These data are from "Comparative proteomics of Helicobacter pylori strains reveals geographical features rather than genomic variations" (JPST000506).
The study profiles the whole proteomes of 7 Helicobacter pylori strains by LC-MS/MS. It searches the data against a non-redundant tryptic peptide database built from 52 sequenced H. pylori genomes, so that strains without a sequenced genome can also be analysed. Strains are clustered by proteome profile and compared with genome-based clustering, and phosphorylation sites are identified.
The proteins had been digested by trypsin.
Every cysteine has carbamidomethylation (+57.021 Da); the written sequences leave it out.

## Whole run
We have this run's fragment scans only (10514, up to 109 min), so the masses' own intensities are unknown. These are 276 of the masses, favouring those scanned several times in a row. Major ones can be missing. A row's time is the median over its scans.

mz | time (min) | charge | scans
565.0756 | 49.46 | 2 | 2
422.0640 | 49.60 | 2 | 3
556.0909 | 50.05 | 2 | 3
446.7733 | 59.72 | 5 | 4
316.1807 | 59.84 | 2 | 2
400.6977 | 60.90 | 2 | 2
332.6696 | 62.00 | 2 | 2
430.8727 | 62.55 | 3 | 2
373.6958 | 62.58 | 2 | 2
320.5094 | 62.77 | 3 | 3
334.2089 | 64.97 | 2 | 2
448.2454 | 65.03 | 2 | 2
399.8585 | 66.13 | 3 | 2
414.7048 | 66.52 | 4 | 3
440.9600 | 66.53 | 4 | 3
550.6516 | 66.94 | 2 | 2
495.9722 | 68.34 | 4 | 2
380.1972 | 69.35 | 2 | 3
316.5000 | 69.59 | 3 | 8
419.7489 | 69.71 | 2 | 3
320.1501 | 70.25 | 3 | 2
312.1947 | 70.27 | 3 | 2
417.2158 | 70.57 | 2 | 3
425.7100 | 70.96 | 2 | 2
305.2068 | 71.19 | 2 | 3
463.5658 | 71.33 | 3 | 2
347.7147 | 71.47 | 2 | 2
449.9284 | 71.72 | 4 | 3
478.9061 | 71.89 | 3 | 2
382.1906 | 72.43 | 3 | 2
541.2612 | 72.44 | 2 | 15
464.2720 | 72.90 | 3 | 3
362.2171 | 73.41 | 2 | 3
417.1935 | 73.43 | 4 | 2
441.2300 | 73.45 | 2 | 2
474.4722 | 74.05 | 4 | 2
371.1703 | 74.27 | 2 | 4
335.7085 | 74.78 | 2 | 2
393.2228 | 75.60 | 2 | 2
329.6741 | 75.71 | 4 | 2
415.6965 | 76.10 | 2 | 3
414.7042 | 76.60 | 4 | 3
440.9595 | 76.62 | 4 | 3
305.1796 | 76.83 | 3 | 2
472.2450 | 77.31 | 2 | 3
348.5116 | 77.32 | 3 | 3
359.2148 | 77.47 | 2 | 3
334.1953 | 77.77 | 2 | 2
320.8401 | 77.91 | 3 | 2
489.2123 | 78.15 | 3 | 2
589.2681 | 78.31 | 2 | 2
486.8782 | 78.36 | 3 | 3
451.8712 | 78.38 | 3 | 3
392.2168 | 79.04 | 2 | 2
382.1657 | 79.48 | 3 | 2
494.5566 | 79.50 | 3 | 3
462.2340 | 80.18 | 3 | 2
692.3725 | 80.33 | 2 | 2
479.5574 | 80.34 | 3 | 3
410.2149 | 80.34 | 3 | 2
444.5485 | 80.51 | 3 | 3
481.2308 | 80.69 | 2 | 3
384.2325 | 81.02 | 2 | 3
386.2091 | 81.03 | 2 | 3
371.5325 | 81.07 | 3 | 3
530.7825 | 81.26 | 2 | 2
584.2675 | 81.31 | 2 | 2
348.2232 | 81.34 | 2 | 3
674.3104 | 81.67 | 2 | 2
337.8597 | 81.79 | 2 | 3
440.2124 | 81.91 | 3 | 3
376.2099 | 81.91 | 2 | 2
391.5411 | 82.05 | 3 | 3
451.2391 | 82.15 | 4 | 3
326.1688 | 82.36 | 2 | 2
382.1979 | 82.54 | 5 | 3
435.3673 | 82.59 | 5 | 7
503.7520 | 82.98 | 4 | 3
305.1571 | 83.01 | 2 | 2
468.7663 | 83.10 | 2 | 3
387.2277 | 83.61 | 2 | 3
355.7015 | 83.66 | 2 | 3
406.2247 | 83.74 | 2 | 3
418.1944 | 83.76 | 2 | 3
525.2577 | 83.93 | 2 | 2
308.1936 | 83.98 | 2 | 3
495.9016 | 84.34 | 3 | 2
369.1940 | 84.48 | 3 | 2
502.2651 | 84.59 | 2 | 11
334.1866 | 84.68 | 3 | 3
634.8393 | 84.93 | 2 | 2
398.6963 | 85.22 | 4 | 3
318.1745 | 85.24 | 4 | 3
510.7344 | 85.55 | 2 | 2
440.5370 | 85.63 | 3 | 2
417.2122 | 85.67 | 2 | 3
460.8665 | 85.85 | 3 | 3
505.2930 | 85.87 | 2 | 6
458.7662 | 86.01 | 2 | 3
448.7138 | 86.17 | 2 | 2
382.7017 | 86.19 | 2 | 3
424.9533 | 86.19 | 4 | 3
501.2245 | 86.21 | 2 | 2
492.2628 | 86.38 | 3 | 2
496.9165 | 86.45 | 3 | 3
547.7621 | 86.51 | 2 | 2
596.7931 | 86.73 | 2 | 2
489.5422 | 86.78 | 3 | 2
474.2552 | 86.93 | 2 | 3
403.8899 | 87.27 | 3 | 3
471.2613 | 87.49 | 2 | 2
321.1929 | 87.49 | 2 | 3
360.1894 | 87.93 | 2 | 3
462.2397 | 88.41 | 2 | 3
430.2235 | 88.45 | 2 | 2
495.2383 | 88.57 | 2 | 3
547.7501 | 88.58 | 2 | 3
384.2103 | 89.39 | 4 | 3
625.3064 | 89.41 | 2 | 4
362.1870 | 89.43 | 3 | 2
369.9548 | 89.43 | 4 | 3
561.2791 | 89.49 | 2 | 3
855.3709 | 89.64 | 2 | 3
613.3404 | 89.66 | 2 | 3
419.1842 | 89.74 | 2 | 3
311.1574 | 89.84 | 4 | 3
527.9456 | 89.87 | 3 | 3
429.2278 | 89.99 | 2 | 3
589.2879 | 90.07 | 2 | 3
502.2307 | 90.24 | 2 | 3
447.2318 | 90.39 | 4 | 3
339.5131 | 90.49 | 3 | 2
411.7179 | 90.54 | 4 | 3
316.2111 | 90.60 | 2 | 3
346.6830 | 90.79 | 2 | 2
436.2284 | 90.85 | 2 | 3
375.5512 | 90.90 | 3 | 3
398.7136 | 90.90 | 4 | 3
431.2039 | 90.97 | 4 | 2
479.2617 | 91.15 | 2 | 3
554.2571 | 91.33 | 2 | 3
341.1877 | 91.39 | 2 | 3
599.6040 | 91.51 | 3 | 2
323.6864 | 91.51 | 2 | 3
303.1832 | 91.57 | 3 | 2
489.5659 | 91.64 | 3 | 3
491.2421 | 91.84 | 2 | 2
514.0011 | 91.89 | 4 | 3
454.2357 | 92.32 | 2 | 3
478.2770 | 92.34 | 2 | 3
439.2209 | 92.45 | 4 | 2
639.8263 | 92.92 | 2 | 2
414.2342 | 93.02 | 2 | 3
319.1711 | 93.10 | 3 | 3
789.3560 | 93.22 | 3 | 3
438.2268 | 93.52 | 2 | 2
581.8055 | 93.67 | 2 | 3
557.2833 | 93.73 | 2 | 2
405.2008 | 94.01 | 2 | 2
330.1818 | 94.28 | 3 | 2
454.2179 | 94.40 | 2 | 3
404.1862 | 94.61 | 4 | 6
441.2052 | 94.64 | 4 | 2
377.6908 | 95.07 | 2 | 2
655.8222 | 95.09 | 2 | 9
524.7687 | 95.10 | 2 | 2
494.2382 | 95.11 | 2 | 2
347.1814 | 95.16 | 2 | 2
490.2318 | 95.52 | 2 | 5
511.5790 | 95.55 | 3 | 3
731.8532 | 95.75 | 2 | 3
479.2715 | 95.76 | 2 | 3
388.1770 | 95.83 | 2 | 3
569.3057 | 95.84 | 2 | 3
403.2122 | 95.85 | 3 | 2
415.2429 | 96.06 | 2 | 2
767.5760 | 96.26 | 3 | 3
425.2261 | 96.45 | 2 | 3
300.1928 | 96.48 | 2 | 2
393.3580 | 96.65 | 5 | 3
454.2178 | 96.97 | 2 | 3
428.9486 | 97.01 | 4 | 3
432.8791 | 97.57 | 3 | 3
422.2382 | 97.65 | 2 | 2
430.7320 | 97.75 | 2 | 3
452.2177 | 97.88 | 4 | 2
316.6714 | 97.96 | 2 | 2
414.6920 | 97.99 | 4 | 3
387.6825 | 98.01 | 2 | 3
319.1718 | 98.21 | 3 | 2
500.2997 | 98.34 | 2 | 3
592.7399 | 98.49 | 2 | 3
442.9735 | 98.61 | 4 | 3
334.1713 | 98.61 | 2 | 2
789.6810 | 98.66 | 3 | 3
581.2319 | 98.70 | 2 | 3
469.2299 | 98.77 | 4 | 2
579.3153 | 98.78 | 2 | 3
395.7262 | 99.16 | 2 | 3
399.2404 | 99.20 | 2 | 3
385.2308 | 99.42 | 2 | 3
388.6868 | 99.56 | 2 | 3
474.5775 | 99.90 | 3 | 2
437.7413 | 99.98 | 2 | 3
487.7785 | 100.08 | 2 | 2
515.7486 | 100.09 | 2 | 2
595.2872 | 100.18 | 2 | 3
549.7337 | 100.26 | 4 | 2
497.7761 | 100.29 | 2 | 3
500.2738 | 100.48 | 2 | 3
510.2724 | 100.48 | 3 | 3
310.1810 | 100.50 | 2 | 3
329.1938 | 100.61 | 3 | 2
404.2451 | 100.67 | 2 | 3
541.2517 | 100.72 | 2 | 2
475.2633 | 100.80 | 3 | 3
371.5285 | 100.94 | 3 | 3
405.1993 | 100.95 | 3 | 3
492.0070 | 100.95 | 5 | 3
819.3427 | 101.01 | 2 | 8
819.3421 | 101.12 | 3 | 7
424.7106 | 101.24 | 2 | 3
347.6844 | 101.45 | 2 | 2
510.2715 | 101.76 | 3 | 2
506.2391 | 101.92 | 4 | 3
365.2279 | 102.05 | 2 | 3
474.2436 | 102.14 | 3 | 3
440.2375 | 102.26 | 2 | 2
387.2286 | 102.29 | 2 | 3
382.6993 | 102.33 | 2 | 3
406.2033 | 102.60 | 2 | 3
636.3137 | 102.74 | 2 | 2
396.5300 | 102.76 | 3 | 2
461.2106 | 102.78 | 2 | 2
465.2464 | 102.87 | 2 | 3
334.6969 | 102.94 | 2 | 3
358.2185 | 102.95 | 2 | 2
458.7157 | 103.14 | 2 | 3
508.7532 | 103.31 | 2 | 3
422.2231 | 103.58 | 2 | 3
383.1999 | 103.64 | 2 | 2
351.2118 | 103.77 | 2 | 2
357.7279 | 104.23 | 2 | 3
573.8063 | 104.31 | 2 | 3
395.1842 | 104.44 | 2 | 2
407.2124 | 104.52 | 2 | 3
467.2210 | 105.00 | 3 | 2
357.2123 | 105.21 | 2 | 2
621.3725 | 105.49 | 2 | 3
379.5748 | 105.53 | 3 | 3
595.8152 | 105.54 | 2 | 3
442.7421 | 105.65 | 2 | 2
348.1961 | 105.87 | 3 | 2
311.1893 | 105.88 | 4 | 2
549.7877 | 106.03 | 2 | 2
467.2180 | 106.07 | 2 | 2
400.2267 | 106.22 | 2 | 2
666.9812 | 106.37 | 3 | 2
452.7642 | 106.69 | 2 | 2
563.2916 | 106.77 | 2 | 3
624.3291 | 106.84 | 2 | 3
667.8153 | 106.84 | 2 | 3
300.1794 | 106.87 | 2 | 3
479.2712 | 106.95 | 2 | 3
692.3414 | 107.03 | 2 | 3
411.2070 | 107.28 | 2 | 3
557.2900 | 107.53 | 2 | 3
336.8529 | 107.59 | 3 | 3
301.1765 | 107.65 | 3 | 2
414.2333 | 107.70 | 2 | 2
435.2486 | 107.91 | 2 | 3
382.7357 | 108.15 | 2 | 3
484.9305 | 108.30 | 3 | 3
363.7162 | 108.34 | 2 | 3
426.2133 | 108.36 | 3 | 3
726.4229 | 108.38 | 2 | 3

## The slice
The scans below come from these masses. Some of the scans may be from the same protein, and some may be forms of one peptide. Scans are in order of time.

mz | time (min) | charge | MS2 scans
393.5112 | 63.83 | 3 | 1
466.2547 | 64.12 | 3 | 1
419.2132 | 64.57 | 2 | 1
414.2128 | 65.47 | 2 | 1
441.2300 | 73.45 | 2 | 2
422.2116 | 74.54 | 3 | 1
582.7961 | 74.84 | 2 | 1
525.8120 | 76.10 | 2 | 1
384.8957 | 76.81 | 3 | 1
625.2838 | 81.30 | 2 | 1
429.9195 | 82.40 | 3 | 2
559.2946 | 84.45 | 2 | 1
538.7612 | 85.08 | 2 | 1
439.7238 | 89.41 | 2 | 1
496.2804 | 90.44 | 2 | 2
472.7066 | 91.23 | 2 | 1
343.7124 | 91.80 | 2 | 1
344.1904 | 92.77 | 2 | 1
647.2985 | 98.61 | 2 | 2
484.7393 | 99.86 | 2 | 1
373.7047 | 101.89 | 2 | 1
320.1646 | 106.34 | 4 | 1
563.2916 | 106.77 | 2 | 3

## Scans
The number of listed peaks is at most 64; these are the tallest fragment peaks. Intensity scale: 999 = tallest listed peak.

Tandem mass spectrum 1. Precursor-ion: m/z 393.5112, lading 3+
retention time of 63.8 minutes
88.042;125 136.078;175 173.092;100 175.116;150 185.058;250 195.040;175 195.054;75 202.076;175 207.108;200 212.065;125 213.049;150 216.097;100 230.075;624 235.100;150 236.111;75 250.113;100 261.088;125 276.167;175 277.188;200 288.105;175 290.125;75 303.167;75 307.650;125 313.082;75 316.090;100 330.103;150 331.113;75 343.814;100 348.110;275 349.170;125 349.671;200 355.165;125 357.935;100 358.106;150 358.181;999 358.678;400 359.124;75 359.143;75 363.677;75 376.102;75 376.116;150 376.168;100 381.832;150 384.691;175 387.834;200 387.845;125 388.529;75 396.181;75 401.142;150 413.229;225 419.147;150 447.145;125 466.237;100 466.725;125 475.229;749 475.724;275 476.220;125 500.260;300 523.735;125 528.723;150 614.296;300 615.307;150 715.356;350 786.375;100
Matched peaks: 88.042 is a1, 136.078 is Imm-Y, 173.092 is AT internal, 175.116 is y1, 202.076 is a2, 212.065 is b2-18, 213.049 is b2-17, 216.097 is TN internal, 230.075 is b2, 276.167 is y2, 307.650 is y5^2+, 349.170 is y6-18^2+, 349.671 is y6-17^2+, 355.165 is y9^3+, 358.181 is y6^2+, 358.678 is y6^2+ iso1, 376.116 is b3-17, 384.691 is y7-18^2+, 387.834 is prec-17^3+, 413.229 is y3, 447.145 is b4-17, 466.237 is y8-18^2+, 466.725 is y8-17^2+, 475.229 is y8^2+, 475.724 is y8^2+ iso1, 476.220 is y8^2+ iso2, 500.260 is y4, 523.735 is y9-17^2+, 614.296 is y5, 615.307 is y5 iso1, 715.356 is y6, 786.375 is y7
Match: DNYATNSHTR (very high)

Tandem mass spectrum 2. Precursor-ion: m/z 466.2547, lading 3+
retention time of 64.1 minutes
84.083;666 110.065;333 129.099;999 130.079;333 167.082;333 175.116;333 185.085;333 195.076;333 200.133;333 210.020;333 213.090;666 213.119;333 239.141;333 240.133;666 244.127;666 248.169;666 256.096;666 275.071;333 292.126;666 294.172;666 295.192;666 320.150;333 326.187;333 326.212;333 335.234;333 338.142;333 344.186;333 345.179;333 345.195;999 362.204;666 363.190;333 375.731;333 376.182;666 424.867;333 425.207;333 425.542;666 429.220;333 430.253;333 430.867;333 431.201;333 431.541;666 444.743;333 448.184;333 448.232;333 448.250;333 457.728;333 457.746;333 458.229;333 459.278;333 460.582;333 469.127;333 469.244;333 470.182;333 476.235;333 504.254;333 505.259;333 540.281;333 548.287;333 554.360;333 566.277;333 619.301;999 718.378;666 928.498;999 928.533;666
Matched peaks: 84.083 is Imm-K-17, 129.099 is y1-18, 185.085 is a2, 195.076 is b2-18, 213.090 is b2, 244.127 is y2-18, 376.182 is y3, 460.582 is prec-17^3+, 469.244 is b4, 548.287 is b5-18, 566.277 is b5, 619.301 is y5, 718.378 is y6, 928.498 is y8
Match: PDQKPIVDKNDK (very high)

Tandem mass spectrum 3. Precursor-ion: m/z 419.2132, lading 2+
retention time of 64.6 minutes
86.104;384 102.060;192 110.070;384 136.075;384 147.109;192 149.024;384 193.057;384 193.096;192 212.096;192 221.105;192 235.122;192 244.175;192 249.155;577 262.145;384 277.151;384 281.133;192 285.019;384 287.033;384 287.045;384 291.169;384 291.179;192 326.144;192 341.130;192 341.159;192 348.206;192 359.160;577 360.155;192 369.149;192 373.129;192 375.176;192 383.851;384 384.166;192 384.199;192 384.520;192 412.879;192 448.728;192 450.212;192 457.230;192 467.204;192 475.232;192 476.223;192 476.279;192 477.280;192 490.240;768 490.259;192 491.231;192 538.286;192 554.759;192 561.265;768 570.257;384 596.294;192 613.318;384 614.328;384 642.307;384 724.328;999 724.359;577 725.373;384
Matched peaks: 136.075 is Imm-Y, 249.155 is a2, 277.151 is b2, 281.133 is y5^2+, 348.206 is b3, 490.240 is y4, 561.265 is y5, 724.328 is y6
Match: IYASNNR (low)

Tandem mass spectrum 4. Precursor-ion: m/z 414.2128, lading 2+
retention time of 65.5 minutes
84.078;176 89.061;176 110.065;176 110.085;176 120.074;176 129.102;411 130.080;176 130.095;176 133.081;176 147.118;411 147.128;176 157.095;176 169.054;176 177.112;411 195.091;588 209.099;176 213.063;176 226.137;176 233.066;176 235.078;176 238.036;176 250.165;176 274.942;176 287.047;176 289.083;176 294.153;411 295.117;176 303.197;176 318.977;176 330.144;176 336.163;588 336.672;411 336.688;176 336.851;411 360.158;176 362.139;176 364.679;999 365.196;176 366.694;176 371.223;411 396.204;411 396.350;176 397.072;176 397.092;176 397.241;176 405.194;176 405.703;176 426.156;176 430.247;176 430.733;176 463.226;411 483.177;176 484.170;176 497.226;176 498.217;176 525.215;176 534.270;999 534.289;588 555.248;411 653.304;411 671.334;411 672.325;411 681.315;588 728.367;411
Matched peaks: 84.078 is Imm-K-17, 129.102 is a2, 147.118 is y1, 157.095 is b2, 294.153 is b3, 303.197 is y3, 336.163 is y6^2+, 364.679 is y7^2+, 365.196 is b4, 405.194 is prec-18^2+, 405.703 is prec-17^2+, 426.156 is GHAC internal, 463.226 is y4, 497.226 is a5, 525.215 is b5, 534.270 is y5, 671.334 is y6, 681.315 is b7, 728.367 is y7
Match: VGHACGVK (very high)

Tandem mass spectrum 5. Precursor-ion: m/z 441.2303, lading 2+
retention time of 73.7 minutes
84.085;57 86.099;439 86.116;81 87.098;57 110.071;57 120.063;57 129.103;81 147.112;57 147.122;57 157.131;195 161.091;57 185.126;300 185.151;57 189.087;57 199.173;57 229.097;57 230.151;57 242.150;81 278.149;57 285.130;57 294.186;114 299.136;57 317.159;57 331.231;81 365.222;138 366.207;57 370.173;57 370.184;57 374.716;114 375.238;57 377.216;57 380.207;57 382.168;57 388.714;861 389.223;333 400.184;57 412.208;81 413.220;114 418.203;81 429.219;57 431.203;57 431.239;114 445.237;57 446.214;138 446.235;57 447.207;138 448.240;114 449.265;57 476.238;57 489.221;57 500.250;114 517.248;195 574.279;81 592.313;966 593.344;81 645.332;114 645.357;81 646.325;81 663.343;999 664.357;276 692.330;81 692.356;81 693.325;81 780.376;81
Matched peaks: 86.099 is Imm-L/I, 129.103 is y1-18, 147.112 is y1, 157.131 is a2, 185.126 is b2, 242.150 is b3, 294.186 is y2, 365.222 is y3, 517.248 is b5
Match: ALGQM(ox)AFK (moderate)

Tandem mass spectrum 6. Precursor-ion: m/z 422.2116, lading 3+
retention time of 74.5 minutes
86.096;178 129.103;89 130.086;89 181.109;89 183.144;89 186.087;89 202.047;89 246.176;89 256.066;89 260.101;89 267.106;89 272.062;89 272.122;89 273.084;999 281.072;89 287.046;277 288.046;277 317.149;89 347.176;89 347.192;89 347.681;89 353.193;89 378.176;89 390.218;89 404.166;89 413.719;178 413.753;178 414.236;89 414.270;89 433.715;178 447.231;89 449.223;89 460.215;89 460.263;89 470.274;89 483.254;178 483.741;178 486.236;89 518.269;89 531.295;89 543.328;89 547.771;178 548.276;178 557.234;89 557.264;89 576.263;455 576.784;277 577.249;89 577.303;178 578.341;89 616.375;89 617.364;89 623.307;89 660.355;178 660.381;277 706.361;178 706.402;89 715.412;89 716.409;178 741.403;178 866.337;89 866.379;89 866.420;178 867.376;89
Matched peaks: 86.096 is Imm-L/I, 129.103 is y1-18, 130.086 is y1-17, 433.715 is y7^2+, 483.254 is y8^2+, 547.771 is y9^2+, 548.276 is y9^2+ iso1, 576.263 is y10^2+, 706.361 is y6, 866.420 is y7
Match: LGEVCESTNKK (high)

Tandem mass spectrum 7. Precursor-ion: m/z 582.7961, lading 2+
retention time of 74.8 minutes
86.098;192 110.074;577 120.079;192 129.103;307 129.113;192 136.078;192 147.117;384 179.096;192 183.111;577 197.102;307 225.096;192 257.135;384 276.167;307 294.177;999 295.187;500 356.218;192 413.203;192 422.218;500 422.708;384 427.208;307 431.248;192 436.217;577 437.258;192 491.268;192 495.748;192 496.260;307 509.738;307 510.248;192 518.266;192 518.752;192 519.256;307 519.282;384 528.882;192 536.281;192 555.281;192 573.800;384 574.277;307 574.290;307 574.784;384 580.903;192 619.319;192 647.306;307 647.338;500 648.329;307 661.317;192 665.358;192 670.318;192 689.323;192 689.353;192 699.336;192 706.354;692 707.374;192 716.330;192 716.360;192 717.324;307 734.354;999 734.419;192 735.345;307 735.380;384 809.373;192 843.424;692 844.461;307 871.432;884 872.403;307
Matched peaks: 110.074 is Imm-H, 120.079 is Imm-F, 129.103 is y1-18, 129.113 is a1, 136.078 is Imm-Y, 147.117 is y1, 197.102 is SH-28 internal, 225.096 is SH internal, 276.167 is y2-18, 294.177 is y2, 427.208 is b7-18^2+, 431.248 is y3, 436.217 is b7^2+, 491.268 is a4, 495.748 is y8-18^2+, 509.738 is b8^2+, 510.248 is b8^2+ iso1, 518.266 is y4, 519.256 is b4, 573.800 is prec-18^2+, 574.290 is prec-17^2+, 574.784 is prec-17^2+ iso1, 647.338 is b5, 706.354 is a6, 716.360 is b6-18, 717.324 is b6-17, 734.354 is b6, 735.345 is b6 iso1, 809.373 is y6, 843.424 is a7, 871.432 is b7
Match: RAQYQSHFK (very high)

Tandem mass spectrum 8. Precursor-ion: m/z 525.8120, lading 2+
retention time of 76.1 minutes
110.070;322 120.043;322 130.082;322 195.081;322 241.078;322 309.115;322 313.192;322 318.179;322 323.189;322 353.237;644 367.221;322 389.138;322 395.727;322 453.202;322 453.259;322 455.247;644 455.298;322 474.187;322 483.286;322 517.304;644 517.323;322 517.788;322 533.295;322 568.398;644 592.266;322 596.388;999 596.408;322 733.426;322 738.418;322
Matched peaks: 110.070 is Imm-H, 130.082 is y1-17, 195.081 is HG internal, 313.192 is b3, 318.179 is y3, 367.221 is b7^2+, 395.727 is b8^2+, 455.247 is y4, 455.298 is a5, 483.286 is b5, 517.304 is prec-17^2+, 596.388 is b6, 733.426 is b7, 738.418 is y7
Match: GRVGILHGNK (very high)

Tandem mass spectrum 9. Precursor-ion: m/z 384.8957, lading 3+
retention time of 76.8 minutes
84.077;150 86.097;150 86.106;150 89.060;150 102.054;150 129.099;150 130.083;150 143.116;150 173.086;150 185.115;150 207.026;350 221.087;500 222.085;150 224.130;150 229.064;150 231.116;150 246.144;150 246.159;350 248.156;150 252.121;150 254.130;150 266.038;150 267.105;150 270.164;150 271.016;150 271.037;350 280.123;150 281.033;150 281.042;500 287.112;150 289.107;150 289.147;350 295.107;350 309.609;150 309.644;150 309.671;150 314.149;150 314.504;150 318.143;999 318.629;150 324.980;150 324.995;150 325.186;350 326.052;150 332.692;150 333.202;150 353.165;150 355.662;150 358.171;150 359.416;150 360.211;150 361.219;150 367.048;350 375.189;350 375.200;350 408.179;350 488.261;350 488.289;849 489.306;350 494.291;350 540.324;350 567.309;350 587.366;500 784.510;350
Matched peaks: no ion series assigned
Match: no reliable match

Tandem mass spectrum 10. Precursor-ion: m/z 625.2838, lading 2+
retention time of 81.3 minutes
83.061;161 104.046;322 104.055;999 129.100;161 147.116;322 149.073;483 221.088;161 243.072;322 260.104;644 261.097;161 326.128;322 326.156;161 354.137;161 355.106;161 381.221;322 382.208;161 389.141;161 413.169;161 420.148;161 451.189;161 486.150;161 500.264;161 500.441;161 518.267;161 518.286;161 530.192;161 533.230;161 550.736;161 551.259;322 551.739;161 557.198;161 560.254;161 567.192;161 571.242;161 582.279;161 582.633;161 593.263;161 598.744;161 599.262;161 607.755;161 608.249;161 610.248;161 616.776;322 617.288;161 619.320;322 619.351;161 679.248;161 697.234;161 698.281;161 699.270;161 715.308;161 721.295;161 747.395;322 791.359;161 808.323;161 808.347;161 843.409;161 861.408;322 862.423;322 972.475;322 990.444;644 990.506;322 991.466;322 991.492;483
Matched peaks: 104.055 is Imm-M, 129.100 is y1-18, 147.116 is y1, 243.072 is b2-17, 260.104 is b2, 381.221 is y3, 389.141 is b3, 486.150 is b4-17, 500.264 is y4-18, 518.267 is y4, 550.736 is y9-18^2+, 551.259 is y9-17^2+, 616.776 is prec-17^2+, 617.288 is prec-17^2+ iso1, 619.320 is y5, 747.395 is y6, 843.409 is y7-18, 861.408 is y7, 862.423 is y7 iso1, 972.475 is y8-18, 990.444 is y8
Match: MQENQTHSFK (very high)

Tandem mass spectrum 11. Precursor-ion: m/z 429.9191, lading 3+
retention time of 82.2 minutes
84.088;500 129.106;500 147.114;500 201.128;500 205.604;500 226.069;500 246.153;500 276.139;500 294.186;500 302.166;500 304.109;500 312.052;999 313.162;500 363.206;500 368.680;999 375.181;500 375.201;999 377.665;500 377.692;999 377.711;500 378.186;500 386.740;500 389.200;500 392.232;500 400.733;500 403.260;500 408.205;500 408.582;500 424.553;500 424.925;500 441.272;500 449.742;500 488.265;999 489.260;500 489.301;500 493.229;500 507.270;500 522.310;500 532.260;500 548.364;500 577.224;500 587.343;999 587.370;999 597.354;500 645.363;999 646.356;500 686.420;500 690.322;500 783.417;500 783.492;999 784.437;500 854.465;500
Matched peaks: 246.153 is y2, 276.139 is b2, 294.186 is y5^2+, 375.201 is y3, 392.232 is y7^2+, 400.733 is b7^2+, 408.582 is prec-64^3+, 441.272 is b4-64, 488.265 is y4, 489.260 is y4 iso1, 587.343 is y5, 686.420 is y6, 783.417 is b7-17, 783.492 is y7
Match: KM(ox)TKPVVIEAR (very high)

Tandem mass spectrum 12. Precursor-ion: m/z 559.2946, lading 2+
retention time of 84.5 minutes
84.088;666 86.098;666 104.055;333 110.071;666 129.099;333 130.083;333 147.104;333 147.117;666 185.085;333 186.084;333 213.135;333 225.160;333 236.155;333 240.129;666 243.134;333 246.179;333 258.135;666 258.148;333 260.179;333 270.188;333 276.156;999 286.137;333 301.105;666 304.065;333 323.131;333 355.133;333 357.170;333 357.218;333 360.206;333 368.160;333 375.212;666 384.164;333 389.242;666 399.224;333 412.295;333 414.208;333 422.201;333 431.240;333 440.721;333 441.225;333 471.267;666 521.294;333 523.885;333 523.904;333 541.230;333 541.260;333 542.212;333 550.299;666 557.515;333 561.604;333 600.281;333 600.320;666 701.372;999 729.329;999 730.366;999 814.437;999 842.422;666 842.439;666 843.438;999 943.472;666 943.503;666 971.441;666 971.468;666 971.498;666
Matched peaks: 86.098 is Imm-L/I, 130.083 is y1-17, 147.117 is y1, 258.148 is y2-18, 270.188 is b2, 276.156 is y2, 357.218 is b3, 389.242 is y3, 471.267 is b4, 550.299 is prec-18^2+, 600.320 is b5, 729.329 is b6, 814.437 is a7, 842.439 is b7, 943.472 is y8-18, 971.468 is b8
Match: RLSNEEIEK (very high)

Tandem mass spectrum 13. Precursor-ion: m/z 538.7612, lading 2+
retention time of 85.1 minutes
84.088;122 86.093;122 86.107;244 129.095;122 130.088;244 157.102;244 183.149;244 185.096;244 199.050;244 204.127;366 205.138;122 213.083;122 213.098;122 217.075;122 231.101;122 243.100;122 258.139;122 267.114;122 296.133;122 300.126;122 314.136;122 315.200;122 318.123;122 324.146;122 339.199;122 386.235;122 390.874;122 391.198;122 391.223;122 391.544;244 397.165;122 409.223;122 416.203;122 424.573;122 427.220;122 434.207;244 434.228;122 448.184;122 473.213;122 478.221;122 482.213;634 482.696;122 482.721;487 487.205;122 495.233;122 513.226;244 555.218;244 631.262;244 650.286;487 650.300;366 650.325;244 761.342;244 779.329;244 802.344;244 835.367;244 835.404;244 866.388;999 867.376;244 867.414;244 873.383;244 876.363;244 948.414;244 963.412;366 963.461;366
Matched peaks: 130.088 is y1-17, 183.149 is a2, 204.127 is y2, 314.136 is PSE internal, 409.223 is b4-18, 416.203 is y4-18, 427.220 is b4, 434.228 is y4, 473.213 is y9-18^2+, 482.213 is y9^2+, 482.721 is y9^2+ iso1, 631.262 is PSETDT internal, 650.300 is y6, 761.342 is y7-18, 779.329 is y7, 866.388 is y8, 867.376 is y8 iso1, 873.383 is b8, 963.412 is y9
Match: IPSETDTEGK (moderate)

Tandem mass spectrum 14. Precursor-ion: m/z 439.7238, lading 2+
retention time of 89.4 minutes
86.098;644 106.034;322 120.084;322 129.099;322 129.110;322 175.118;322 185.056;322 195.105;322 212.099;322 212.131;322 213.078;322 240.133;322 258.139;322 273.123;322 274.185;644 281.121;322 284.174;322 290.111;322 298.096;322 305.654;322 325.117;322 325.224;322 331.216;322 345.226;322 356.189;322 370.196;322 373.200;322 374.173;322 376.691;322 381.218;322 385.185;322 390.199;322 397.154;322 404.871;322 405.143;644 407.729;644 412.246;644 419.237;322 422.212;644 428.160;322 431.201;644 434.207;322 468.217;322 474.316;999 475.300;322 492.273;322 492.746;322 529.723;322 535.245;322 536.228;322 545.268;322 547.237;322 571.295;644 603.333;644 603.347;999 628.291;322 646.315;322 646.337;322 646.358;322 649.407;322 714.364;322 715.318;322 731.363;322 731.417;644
Matched peaks: 86.098 is Imm-L/I, 129.110 is Imm-R, 175.118 is y1, 212.099 is b2-64, 274.185 is y2, 405.143 is b3, 407.729 is prec-64^2+, 431.201 is prec-17^2+, 474.316 is y4, 603.347 is y5, 714.364 is y6-17, 731.417 is y6
Match: M(ox)QESIVR (very high)

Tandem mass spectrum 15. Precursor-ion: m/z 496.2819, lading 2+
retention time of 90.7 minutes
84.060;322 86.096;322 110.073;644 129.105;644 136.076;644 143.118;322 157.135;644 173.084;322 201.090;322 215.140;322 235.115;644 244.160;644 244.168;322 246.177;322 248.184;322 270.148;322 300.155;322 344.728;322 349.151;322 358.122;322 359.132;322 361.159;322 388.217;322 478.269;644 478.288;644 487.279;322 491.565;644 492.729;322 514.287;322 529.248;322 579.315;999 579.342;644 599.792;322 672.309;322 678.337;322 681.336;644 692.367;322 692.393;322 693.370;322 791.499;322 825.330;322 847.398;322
Matched peaks: 86.096 is Imm-L/I, 110.073 is Imm-H, 129.105 is y1-18, 201.090 is b2, 244.168 is y2, 300.155 is b3, 478.269 is y4, 487.279 is prec-18^2+, 514.287 is b5, 579.315 is y5, 692.393 is y6, 791.499 is y7
Match: EAVLTPHPK (very high)

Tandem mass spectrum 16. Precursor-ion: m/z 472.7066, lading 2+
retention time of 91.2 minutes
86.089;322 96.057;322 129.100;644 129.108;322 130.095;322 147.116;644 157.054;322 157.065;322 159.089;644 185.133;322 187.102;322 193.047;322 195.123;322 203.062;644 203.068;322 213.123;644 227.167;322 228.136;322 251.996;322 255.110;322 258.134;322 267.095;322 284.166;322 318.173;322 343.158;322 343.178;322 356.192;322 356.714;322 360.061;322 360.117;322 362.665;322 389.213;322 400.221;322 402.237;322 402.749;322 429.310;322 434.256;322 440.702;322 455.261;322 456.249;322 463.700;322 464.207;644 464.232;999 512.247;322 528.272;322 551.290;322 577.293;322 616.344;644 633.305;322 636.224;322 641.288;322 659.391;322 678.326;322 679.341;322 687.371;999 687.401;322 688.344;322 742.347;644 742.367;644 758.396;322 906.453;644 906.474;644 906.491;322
Matched peaks: 129.100 is y1-18, 147.116 is y1, 203.068 is b2, 362.665 is y6-18^2+, 440.702 is prec-64^2+, 463.700 is prec-18^2+, 464.207 is prec-17^2+, 512.247 is y4, 577.293 is y5-64, 641.288 is y5, 742.347 is y6
Match: SDTEM(ox)FAK (high)

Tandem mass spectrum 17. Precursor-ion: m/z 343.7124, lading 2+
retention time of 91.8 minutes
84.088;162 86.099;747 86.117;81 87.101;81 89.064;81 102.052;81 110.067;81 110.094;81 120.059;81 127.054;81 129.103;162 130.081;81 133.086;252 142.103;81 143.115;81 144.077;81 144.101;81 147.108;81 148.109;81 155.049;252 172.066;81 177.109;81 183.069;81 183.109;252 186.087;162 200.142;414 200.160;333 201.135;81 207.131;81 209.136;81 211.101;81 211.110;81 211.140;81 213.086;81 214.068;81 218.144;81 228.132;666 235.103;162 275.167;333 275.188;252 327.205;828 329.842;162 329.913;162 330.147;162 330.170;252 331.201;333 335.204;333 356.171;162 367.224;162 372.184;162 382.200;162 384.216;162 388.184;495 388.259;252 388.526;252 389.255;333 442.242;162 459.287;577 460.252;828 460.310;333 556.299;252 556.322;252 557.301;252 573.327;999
Matched peaks: 86.099 is Imm-L/I, 87.101 is Imm-L/I iso1, 129.103 is y1-18, 130.081 is y1-17, 147.108 is y1, 200.142 is a2, 211.110 is b2-17, 218.144 is y2, 228.132 is b2, 275.167 is y3, 335.204 is prec-17^2+, 388.259 is y4, 459.287 is y5, 556.299 is y6-17, 573.327 is y6
Match: INALGAK (very high)

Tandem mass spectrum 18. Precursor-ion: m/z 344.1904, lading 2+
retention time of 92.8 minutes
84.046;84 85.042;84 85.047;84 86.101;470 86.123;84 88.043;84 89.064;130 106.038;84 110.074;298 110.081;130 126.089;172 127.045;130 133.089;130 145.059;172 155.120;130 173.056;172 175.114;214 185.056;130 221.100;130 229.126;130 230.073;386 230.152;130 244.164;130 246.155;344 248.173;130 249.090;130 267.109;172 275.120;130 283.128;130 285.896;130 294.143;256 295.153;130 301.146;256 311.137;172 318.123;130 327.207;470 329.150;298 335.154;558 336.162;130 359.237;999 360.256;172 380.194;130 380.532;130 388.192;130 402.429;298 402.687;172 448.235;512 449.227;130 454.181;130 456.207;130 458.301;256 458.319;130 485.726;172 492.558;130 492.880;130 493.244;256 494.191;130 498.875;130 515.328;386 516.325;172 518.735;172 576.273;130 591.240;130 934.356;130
Matched peaks: 88.043 is a1, 145.059 is a2, 173.056 is b2, 175.114 is y1, 229.126 is y2-17, 230.073 is b3, 246.155 is y2, 301.146 is a4, 311.137 is b4-18, 329.150 is b4, 359.237 is y3, 458.301 is y4, 515.328 is y5, 516.325 is y5 iso1
Match: DGGVLAR (very high)

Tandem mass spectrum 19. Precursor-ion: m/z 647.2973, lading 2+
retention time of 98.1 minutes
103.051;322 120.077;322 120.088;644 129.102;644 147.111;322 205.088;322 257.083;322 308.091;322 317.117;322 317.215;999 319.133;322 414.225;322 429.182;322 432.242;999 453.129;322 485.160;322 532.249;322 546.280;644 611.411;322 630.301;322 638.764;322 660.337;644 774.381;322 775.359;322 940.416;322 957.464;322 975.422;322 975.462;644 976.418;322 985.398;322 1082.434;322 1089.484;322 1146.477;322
Matched peaks: 120.077 is a1, 129.102 is y1-18, 147.111 is y1, 205.088 is b2, 317.215 is y3, 319.133 is b3, 414.225 is y4-18, 432.242 is y4, 546.280 is y5, 638.764 is prec-17^2+, 660.337 is y6, 774.381 is y7, 957.464 is y9-18, 975.462 is y9, 1089.484 is y10, 1146.477 is y11
Match: FGNSNNNNN(deam)GLK (high)

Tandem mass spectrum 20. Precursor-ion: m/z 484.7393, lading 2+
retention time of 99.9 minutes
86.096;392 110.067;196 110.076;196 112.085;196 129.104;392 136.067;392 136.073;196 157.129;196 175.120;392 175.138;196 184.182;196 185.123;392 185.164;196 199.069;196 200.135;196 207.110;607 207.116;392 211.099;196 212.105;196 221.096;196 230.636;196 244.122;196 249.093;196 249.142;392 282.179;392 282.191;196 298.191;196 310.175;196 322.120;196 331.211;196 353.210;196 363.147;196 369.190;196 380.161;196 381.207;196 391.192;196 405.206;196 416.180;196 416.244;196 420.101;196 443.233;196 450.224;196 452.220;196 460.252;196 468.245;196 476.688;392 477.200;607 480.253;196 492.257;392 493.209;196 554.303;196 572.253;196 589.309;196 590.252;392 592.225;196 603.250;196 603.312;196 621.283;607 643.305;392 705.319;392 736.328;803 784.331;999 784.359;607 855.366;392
Matched peaks: 86.096 is Imm-L/I, 112.085 is Imm-R-17, 136.073 is Imm-Y, 157.129 is a2, 175.120 is y1, 185.123 is b2, 405.206 is y3, 492.257 is y4, 603.250 is y5-18, 621.283 is y5, 784.359 is y6, 855.366 is y7
Match: IAYESTER (very high)

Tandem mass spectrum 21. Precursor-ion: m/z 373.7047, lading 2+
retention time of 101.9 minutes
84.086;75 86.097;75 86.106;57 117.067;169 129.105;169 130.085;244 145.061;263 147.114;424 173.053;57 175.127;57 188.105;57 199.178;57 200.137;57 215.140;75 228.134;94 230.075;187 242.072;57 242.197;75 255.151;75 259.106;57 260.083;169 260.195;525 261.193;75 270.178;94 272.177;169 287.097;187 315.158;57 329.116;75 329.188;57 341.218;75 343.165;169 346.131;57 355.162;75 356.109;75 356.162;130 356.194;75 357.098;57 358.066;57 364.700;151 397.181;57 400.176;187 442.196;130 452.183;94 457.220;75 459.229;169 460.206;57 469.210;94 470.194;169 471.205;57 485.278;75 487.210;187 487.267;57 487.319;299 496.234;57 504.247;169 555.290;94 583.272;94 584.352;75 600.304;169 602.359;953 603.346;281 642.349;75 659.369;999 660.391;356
Matched peaks: 86.097 is Imm-L/I, 117.067 is a2, 130.085 is y1-17, 145.061 is b2, 147.114 is y1, 173.053 is GD internal, 200.137 is NI-28 internal, 228.134 is NI internal, 230.075 is DN internal, 242.072 is b3-18, 260.083 is b3, 260.195 is y2, 287.097 is GDN internal, 341.218 is NIL internal, 343.165 is DNI internal, 356.109 is b4-18, 357.098 is b4-17, 364.700 is prec-18^2+, 400.176 is GDNI internal, 469.210 is b5-18, 470.194 is b5-17, 471.205 is b5-17 iso1, 487.210 is b5, 487.319 is y4, 583.272 is b6-17, 584.352 is y5-18, 600.304 is b6, 602.359 is y5, 642.349 is y6-17, 659.369 is y6
Match: SGDNILK (high)

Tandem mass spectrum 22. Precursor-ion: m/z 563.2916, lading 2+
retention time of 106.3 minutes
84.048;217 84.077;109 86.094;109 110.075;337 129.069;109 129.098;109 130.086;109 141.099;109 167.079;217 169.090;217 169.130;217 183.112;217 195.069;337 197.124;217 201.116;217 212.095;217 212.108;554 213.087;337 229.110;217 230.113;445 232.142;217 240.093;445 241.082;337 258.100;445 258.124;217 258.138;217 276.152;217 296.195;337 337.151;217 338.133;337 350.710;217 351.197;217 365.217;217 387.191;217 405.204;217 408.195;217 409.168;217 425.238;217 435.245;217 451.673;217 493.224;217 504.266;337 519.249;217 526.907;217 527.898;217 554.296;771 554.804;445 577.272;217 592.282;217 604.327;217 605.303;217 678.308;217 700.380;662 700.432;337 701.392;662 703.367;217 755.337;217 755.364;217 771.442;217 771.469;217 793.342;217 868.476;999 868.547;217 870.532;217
Matched peaks: 130.086 is y1-17, 230.113 is a2, 240.093 is b2-18, 241.082 is b2-17, 258.100 is b2, 258.138 is y2-18, 276.152 is y2, 296.195 is PVV internal, 337.151 is b3-18, 338.133 is b3-17, 350.710 is y6^2+, 365.217 is PAPV internal, 387.191 is y3-18, 405.204 is y3, 408.195 is b4-18, 409.168 is b4-17, 425.238 is PVVE internal, 504.266 is y4, 554.296 is prec-18^2+, 554.804 is prec-18^2+ iso1, 604.327 is b6-18, 605.303 is b6-17, 700.380 is y6, 703.367 is b7-18, 771.442 is y7, 868.476 is y8
Match: QEPAPVVEEK (very high)

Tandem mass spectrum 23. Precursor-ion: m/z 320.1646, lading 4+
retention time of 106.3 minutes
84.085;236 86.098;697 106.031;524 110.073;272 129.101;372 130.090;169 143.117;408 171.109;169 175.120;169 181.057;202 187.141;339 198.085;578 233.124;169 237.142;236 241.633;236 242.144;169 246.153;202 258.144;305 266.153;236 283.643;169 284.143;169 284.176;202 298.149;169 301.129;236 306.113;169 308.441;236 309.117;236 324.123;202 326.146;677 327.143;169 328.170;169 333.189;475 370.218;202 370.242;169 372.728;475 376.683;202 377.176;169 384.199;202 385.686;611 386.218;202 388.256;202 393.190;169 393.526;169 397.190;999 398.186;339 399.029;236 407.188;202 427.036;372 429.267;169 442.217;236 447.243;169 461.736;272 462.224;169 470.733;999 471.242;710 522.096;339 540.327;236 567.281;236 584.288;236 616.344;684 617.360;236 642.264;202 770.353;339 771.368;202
Matched peaks: no ion series assigned
Match: unassigned

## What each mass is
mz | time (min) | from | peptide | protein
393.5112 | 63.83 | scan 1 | DNYATNSHTR | cagA
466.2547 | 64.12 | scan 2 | PDQKPIVDKNDK | cagA
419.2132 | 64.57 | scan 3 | IYASNNR (uncertain) | Fibronectin type III domain-containing protein (A0ABD7CEB1), if the peptide is right
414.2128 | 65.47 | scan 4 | VGHACGVK | acnB
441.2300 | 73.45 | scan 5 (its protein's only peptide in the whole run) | ALGQM(ox)AFK (uncertain) | Vacuolating cytotoxin autotransporter (A0A1A9HEA1), if the peptide is right (rests on one peptide)
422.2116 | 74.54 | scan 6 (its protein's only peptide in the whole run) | LGEVCESTNKK | hsdS4/5 (rests on one peptide)
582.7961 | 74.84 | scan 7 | RAQYQSHFK | DUF2130 domain-containing protein (A0A7K1P1I7)
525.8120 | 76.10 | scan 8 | GRVGILHGNK | trpB
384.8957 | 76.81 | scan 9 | unknown | -
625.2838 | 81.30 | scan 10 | MQENQTHSFK | DUF2130 domain-containing protein (A0A7K1P1I7)
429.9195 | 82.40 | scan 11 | KM(ox)TKPVVIEAR | SPOR domain-containing protein (A0A7K1NY59)
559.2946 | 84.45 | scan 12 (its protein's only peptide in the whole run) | RLSNEEIEK | Phosphoribosyltransferase (A0A2T6SR47) (rests on one peptide)
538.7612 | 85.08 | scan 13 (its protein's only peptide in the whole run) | IPSETDTEGK (uncertain) | lon, if the peptide is right (rests on one peptide)
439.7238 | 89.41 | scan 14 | M(ox)QESIVR | PaaI family thioesterase (A0A7K1P1B5)
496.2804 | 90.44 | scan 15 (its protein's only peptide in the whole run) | EAVLTPHPK | nnrD (rests on one peptide)
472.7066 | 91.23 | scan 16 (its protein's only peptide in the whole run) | SDTEM(ox)FAK | hemL (rests on one peptide)
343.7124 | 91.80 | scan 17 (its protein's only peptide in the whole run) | INALGAK | murA (rests on one peptide)
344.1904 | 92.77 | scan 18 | DGGVLAR | ribB
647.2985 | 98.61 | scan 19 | FGNSNNNNN(deam)GLK | cagA
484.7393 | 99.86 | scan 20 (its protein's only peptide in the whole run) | IAYESTER | Type IIS restriction enzyme R protein (MBOIIR) (A0A377RYR5) (rests on one peptide)
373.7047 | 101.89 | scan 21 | SGDNILK | a variant or close relative of PDZ domain-containing protein (A0A7K1NZ75)
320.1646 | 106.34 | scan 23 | unknown | -
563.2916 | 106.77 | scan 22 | QEPAPVVEEK | Outer membrane protein Omp18 (A0A2T6R3Y4)

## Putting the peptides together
- Scans 1, 2 and 19: 3 peptides of Cag pathogenicity island protein (cagA, Q9RF16). These scans cover residues 42-53, 865-876 and 1048-1057 of its 1173 residues.
- Scans 7 and 10: 2 peptides of DUF2130 domain-containing protein (F7218_06250, A0A7K1P1I7). These scans cover residues 1-10 and 51-59 of its 433 residues.